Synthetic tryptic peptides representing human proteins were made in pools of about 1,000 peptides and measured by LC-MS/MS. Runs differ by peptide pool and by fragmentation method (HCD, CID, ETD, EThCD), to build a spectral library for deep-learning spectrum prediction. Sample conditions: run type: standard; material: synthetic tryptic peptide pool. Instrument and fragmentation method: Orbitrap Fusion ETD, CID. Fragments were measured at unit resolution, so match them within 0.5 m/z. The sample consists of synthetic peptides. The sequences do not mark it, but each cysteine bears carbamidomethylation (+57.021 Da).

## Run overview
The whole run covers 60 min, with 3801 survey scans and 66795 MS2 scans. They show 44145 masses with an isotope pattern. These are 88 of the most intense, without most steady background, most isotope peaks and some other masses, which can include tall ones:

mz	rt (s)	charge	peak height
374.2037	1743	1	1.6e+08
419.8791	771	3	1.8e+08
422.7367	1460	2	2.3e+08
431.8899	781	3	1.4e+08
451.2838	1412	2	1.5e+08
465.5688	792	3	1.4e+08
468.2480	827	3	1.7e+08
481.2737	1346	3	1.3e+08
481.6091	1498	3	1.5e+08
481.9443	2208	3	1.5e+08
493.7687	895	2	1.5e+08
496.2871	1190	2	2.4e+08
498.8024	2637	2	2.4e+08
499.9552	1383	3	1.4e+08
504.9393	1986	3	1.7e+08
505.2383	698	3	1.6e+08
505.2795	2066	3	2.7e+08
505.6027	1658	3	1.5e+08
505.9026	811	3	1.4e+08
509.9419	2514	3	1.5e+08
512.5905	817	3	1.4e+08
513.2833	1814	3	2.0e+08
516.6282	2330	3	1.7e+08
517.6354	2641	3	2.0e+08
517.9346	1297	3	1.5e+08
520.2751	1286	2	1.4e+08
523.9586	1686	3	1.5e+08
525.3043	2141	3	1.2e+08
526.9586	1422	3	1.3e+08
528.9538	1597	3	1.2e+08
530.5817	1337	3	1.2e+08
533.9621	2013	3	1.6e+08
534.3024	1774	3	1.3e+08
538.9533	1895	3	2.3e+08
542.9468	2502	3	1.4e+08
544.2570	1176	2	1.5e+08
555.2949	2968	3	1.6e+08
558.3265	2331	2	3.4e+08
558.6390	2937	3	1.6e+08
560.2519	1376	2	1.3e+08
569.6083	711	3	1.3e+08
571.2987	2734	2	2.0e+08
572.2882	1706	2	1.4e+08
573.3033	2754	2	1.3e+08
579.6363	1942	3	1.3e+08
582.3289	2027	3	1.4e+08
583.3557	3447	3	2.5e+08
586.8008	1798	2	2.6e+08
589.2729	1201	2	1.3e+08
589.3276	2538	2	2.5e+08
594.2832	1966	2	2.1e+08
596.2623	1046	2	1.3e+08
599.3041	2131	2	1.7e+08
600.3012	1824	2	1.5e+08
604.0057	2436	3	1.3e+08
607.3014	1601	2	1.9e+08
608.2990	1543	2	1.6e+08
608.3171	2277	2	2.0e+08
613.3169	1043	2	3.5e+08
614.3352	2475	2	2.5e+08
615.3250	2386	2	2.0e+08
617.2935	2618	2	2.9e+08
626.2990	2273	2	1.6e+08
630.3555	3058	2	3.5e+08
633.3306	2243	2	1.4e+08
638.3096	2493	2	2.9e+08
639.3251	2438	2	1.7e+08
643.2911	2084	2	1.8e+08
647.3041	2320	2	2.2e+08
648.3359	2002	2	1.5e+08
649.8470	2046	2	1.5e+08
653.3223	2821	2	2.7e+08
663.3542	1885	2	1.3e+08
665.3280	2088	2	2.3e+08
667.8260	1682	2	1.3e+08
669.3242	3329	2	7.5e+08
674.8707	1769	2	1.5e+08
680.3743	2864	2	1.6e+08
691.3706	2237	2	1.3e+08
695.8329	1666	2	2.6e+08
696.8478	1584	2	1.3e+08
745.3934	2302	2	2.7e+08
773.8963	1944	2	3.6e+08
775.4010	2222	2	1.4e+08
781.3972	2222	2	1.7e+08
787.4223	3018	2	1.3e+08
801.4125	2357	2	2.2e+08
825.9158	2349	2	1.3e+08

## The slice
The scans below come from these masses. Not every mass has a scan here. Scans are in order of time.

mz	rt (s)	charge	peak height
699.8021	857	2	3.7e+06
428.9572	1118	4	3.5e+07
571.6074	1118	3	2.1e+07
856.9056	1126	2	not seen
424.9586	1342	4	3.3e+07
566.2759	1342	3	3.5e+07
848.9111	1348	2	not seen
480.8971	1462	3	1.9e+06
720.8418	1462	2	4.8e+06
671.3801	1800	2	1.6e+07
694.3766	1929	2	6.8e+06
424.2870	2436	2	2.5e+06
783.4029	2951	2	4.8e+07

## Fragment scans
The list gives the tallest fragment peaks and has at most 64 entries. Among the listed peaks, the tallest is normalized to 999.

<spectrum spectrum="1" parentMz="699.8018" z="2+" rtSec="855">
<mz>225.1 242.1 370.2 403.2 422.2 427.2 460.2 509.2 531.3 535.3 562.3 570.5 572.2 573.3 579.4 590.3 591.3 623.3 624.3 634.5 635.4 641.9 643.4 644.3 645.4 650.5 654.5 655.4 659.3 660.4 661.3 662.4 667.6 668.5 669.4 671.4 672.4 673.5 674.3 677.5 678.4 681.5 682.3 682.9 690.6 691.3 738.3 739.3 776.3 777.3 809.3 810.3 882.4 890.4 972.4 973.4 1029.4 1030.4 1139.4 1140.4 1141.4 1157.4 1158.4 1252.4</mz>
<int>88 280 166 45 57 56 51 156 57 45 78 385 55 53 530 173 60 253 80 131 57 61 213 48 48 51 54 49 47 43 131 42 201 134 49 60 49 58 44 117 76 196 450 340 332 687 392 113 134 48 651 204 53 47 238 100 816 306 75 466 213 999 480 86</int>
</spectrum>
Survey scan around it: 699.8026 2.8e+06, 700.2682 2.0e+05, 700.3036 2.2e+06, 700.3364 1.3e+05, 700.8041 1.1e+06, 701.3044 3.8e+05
Possible identities:
* LQQGYADNSCDK (prob. 99%)
Labelled peaks: y3 (422.2) | y4 (509.2) | y5 (623.3) | y6 (738.3) | y7 (809.3) | y8 (972.4) | y9 (1029.4) | y10 (1157.4) | y10^2+ (579.4) | b2 (242.1) | b3 (370.2) | b4 (427.2) | b5 (590.3) | b6 (661.3) | b7 (776.3) | b8 (890.4) | b11 (1252.4) | y10-H2O (1139.4) | y10-NH3 (1140.4) | y11-H2O^2+ (634.5) | b2-NH3 (225.1) | b5-H2O (572.2) | a5 (562.3) | b6-H2O or y11^2+ (643.4) | precursor-H2O^2+ (690.6) | b5 isotope (591.3) | y5 isotope (624.3) | b6 isotope (662.4) | y6 isotope (739.3) | b7 isotope (777.3) | y7 isotope (810.3) | y8 isotope (973.4) | y9 isotope (1030.4) | y10-NH3 isotope (1141.4) | y10 isotope (1158.4)

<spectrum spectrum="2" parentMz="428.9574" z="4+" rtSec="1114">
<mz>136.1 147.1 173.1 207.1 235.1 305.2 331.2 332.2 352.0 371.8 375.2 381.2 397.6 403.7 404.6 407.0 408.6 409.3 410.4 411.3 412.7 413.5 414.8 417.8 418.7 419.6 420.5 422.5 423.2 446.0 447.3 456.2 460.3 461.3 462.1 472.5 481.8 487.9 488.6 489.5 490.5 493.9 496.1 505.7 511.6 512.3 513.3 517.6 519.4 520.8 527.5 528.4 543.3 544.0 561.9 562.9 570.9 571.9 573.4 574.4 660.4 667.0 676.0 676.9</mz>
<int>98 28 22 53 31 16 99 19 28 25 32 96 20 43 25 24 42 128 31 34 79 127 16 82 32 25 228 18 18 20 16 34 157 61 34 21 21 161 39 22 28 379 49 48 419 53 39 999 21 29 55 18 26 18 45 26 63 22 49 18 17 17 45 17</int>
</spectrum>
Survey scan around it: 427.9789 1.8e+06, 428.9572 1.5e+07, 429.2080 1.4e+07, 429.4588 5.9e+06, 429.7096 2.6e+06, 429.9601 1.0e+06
Possible identities:
* YAKYM[Oxidation]ENHSIEGVR (prob. 99%)
Labelled peaks: y3 (331.2) | y4 (460.3) | y5 (573.4) | y9^2+ (520.8) | y11^2+ (676.0) | y12^3+ (493.9) | y13^3+ (517.6) | b2 (235.1) | b9^3+ (381.2) | a2 (207.1) | imm(Y) (136.1) | y4 isotope (461.3) | y5 isotope (574.4)

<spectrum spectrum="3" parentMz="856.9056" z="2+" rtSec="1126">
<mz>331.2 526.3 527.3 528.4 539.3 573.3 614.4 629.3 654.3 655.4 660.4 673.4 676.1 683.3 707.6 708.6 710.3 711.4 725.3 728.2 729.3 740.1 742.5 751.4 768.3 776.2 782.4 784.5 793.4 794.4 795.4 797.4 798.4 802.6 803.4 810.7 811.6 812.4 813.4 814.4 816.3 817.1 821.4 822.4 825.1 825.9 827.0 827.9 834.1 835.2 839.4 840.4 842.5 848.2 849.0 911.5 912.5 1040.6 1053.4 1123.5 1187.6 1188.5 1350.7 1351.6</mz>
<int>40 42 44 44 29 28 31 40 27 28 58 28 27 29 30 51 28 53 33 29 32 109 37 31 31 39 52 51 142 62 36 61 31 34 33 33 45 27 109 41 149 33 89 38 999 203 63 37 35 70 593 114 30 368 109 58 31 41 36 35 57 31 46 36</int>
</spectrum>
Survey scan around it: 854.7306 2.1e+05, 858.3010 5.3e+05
Possible identities:
* YAKYM[Oxidation]ENHSIEGVR (prob. 99%)
Labelled peaks: y3 (331.2) | y5 (573.3) | y6 (660.4) | y7 (797.4) | y8 (911.5) | y9 (1040.6) | y10 (1187.6) | y11 (1350.7) | y12^2+ (740.1) | b4 (526.3) | b5 (673.4) | b8 (1053.4) | b5-H2O (655.4) | b9-NH3 (1123.5) | precursor-H2O^2+ (848.2) | y7 isotope (798.4) | y8 isotope (912.5) | y10 isotope (1188.5) | y11 isotope (1351.6)

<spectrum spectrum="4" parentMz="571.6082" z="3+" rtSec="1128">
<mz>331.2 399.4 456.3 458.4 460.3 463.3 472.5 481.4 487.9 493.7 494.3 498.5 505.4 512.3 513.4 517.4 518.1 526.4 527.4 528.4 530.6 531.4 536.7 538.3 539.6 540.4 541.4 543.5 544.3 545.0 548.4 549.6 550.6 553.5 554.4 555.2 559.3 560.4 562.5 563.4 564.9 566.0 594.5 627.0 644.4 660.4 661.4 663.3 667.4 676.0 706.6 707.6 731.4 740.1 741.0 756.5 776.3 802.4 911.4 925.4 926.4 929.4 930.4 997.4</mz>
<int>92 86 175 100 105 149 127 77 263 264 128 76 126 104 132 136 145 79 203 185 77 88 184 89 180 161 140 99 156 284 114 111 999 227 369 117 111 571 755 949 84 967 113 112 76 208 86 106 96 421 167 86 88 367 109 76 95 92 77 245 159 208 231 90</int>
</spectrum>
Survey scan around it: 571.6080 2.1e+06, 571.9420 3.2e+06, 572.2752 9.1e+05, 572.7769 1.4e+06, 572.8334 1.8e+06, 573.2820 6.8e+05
The same neutral mass as scan 2, at another charge and at about the same time. Shared peaks include scan 2's y3, y4 and y11^2+.
Possible identities:
* YAKYM[Oxidation]ENHSIEGVR (prob. 99%)
Labelled peaks: y3 (331.2) | y4 (460.3) | y6 (660.4) | y7^2+ (399.4) | y8 (911.4) | y8^2+ (456.3) | y10^2+ (594.5) | y11^2+ (676.0) | y12^2+ (740.1) | b4 (526.4) | b6 (802.4) | b8^2+ (527.4) | precursor-H2O^3+ (566.0) | y6 isotope (661.4)

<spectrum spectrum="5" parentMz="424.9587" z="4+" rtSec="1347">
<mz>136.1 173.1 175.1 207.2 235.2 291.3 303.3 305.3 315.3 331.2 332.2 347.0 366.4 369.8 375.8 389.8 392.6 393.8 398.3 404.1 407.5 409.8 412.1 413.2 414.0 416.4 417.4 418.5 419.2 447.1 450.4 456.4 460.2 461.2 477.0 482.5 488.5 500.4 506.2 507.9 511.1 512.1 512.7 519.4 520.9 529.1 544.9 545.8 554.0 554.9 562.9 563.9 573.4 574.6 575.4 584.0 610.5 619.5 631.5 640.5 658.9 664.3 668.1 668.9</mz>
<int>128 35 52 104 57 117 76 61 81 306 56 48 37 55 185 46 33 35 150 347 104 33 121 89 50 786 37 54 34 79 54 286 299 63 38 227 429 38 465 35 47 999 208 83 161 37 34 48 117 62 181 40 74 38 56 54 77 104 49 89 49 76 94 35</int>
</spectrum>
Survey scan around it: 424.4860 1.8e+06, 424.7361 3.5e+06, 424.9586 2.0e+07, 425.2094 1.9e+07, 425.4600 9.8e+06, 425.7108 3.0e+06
Compared with scan 2, this peptide measures about 15.99 Da lighter. Recurring here: that scan's b2, y3, y4, y5 and y9^2+. Shifted by that mass, divided by the ion's charge: that scan's b9^3+ to 375.8, y11^2+ to 668.1, y12^3+ to 488.5, y13^3+ to 512.1.
Possible identities:
* YAKYMENHSIEGVR (prob. 99%)
Labelled peaks: y1 (175.1) | y3 (331.2) | y4 (460.2) | y5 (573.4) | y9^2+ (520.9) | y11^2+ (668.1) | y12^3+ (488.5) | y13^3+ (512.1) | b2 (235.2) | b8^2+ (519.4) | b9^2+ (562.9) | b9^3+ (375.8) | b10^2+ (619.5) | b9-H2O^2+ (554.0) | a2 (207.2) | y8^2+ or b11^3+ (456.4) | imm(Y) (136.1) | y4 isotope (461.2)

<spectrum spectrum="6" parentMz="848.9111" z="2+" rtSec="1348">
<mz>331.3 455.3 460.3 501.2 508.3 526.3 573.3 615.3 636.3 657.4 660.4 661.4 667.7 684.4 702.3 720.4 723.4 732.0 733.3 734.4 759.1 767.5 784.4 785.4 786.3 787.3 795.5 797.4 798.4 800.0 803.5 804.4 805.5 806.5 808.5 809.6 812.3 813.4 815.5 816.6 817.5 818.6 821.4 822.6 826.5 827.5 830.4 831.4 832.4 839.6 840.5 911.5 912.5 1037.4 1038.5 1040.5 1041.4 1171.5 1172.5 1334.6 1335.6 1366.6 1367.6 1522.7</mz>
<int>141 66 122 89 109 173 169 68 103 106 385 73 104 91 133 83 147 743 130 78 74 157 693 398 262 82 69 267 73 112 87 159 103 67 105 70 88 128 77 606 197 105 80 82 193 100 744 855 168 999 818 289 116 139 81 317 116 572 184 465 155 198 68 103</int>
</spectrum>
Same neutral mass as scan 5, in a different charge state and at about the same time. Shared peaks include that scan's y3, y4 and y5.
Possible identities:
* YAKYMENHSIEGVR (prob. 99%)
Labelled peaks: y3 (331.3) | y4 (460.3) | y5 (573.3) | y6 (660.4) | y7 (797.4) | y8 (911.5) | y9 (1040.5) | y10 (1171.5) | y11 (1334.6) | y12^2+ (732.0) | y13^2+ (767.5) | b4 (526.3) | b5 (657.4) | b6 (786.3) | b8 (1037.4) | b11 (1366.6) | b13 (1522.7) | b4-H2O (508.3) | precursor-H2O^2+ (839.6) | y6 isotope (661.4) | b6 isotope (787.3) | y7 isotope (798.4) | y8 isotope (912.5) | b8 isotope (1038.5) | y9 isotope (1041.4) | y10 isotope (1172.5) | y11 isotope (1335.6) | b11 isotope (1367.6)

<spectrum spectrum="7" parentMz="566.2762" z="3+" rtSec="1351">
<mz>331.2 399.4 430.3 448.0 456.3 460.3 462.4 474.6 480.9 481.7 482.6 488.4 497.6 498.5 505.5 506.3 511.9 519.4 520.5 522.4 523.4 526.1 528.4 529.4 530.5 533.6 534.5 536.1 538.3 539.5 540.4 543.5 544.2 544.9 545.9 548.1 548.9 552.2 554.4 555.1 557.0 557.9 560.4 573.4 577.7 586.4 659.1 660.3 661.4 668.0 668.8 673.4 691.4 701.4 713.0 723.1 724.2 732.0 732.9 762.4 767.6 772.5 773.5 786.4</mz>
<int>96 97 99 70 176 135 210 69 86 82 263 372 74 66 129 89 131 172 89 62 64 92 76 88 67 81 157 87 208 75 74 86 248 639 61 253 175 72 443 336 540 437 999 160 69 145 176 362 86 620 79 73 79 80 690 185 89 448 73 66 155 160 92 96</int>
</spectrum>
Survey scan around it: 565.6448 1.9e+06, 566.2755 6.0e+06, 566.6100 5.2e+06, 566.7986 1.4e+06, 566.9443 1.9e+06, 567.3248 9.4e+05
The same neutral mass as scan 6, at another charge and at about the same time. Shared peaks include scan 6's b6, y3, y4, y5, y6, y12^2+ and y13^2+.
Possible identities:
* YAKYMENHSIEGVR (prob. 99%)
Labelled peaks: y3 (331.2) | y4 (460.3) | y5 (573.4) | y6 (660.3) | y7^2+ (399.4) | y10^2+ (586.4) | y11^2+ (668.0) | y12^2+ (732.0) | y12^3+ (488.4) | y13^2+ (767.6) | b6 (786.4) | b8^2+ (519.4) | y8^2+ or b11^3+ (456.3) | precursor-H2O^3+ (560.4) | y6 isotope (661.4)

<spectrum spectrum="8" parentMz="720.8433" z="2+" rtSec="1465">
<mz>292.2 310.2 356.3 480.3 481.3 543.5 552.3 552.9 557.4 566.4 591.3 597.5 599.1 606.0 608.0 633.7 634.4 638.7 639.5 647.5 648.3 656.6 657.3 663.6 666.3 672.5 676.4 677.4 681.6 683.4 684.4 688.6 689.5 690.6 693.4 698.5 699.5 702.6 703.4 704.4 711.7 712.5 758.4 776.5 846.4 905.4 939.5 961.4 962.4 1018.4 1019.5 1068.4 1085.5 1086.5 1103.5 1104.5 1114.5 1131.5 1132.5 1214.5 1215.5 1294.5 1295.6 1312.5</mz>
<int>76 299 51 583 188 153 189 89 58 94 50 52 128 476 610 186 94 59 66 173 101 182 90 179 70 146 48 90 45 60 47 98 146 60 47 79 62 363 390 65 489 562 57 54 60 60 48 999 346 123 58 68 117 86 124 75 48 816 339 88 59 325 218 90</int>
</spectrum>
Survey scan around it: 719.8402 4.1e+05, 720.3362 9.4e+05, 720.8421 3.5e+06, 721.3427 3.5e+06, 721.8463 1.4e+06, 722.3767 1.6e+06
Possible identities:
* PEEGNRYDGIYK (prob. 99%)
Labelled peaks: y2 (310.2) | y4 (480.3) | y6 (758.4) | y9 (1085.5) | y9^2+ (543.5) | y10 (1214.5) | y10^2+ (608.0) | y11^2+ (672.5) | b3 (356.3) | b6 (683.4) | b7 (846.4) | b8 (961.4) | b9 (1018.4) | b10 (1131.5) | b10^2+ (566.4) | b11 (1294.5) | y2-H2O (292.2) | y9-NH3 (1068.4) | b6-NH3 (666.3) | b10-NH3 (1114.5) | a10 (1103.5) | precursor-H2O^2+ (711.7) | y4 isotope (481.3) | b8 isotope (962.4) | b9 isotope (1019.5) | y9 isotope (1086.5) | b10 isotope (1132.5) | y10 isotope (1215.5) | b11 isotope (1295.6)

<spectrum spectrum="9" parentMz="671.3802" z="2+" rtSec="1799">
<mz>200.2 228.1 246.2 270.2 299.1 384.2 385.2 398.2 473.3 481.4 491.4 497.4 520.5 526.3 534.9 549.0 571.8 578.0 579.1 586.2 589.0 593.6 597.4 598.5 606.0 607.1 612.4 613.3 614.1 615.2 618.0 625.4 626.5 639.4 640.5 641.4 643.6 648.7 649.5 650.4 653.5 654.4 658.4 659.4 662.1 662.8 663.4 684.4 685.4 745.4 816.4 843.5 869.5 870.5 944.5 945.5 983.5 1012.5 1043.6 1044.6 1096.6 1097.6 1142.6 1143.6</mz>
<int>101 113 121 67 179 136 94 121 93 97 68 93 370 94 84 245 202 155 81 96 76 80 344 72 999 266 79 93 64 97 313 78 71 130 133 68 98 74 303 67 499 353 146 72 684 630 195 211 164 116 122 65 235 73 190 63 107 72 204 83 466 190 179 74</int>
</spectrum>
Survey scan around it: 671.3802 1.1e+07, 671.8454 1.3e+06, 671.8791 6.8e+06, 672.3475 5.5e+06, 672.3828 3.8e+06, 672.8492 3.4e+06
Possible identities:
* AQVVKASGQNLNL (prob. 99%)
Labelled peaks: y2 (246.2) | y4 (473.3) | y6 (658.4) | y7 (745.4) | y8 (816.4) | y9 (944.5) | y10 (1043.6) | y11 (1142.6) | y11^2+ (571.8) | b2 (200.2) | b3 (299.1) | b4 (398.2) | b5 (526.3) | b6 (597.4) | b7 (684.4) | b9 (869.5) | b10 (983.5) | b11 (1096.6) | b11^2+ (549.0) | b12^2+ (606.0) | y2-H2O (228.1) | precursor-H2O^2+ (662.1) | b6 isotope (598.5) | y6 isotope (659.4) | b9 isotope (870.5) | y9 isotope (945.5) | y10 isotope (1044.6) | b11 isotope (1097.6) | y11 isotope (1143.6)

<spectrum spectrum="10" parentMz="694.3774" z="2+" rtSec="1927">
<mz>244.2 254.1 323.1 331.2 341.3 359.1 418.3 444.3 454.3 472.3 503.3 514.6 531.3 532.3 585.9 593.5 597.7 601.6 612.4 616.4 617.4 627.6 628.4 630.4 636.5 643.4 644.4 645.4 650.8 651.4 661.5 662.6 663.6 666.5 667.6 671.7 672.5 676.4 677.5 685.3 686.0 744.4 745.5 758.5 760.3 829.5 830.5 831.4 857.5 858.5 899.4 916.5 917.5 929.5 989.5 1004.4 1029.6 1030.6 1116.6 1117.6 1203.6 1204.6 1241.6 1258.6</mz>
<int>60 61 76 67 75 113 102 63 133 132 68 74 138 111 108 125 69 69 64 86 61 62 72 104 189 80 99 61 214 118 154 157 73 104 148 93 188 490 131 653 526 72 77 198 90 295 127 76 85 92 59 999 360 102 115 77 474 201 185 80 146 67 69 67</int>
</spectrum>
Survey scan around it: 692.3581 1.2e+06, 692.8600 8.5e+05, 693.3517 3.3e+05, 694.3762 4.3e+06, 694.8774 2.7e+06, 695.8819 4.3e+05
Possible identities:
* SPSSLSANIISSPK (prob. 99%)
Labelled peaks: y3 (331.2) | y4 (418.3) | y5 (531.3) | y6 (644.4) | y7 (758.5) | y8 (829.5) | y9 (916.5) | y10 (1029.6) | y11 (1116.6) | y12 (1203.6) | y13^2+ (650.8) | b4 (359.1) | b5 (472.3) | b7 (630.4) | b8 (744.4) | b9 (857.5) | b13 (1241.6) | y9-NH3 (899.4) | b3-H2O (254.1) | b4-H2O (341.3) | b5-H2O (454.3) | a5 (444.3) | precursor-H2O^2+ (685.3) | y8 isotope (830.5) | y9 isotope (917.5) | y10 isotope (1030.6) | y11 isotope (1117.6) | y12 isotope (1204.6)

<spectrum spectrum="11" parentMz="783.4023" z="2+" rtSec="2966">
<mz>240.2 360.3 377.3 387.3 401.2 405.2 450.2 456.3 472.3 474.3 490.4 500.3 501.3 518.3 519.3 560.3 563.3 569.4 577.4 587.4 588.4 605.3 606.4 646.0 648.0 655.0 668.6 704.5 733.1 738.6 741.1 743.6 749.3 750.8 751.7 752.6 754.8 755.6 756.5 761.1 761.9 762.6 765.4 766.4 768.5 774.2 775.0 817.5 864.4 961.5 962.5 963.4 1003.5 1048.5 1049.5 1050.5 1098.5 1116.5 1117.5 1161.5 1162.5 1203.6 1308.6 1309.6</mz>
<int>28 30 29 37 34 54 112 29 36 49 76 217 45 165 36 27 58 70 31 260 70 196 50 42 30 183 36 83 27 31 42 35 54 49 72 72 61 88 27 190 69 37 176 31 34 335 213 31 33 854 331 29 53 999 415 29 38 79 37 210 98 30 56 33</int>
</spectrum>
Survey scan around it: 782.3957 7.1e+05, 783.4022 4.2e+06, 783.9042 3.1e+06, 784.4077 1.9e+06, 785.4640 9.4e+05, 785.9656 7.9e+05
Possible identities:
* GTVFLSPDWLSSTR (prob. 99%)
Labelled peaks: y4 (450.2) | y5 (563.3) | y6 (749.3) | y7 (864.4) | y8 (961.5) | y9 (1048.5) | y10 (1161.5) | y11 (1308.6) | y11^2+ (655.0) | y12^2+ (704.5) | b4 (405.2) | b5 (518.3) | b6 (605.3) | b8 (817.5) | b9 (1003.5) | b10 (1116.5) | b11 (1203.6) | b3-H2O (240.2) | b4-H2O (387.3) | b5-H2O (500.3) | b6-H2O (587.4) | b10-H2O (1098.5) | a4 (377.3) | a5 (490.4) | a6 (577.4) | precursor-H2O^2+ (774.2) | b5 isotope (519.3) | b6-H2O isotope (588.4) | b6 isotope (606.4) | y8 isotope (962.5) | y9 isotope (1049.5) | b10 isotope (1117.5) | y10 isotope (1162.5) | y11 isotope (1309.6)

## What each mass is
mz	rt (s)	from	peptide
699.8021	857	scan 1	LQQGYADNSCDK
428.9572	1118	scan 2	YAKYM[Oxidation]ENHSIEGVR
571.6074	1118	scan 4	YAKYM[Oxidation]ENHSIEGVR
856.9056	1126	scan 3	YAKYM[Oxidation]ENHSIEGVR
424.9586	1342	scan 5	YAKYMENHSIEGVR
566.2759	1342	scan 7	YAKYMENHSIEGVR
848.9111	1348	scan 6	YAKYMENHSIEGVR
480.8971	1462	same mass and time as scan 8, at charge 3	PEEGNRYDGIYK
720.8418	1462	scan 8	PEEGNRYDGIYK
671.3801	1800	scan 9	AQVVKASGQNLNL
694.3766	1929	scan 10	SPSSLSANIISSPK
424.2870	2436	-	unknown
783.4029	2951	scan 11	GTVFLSPDWLSSTR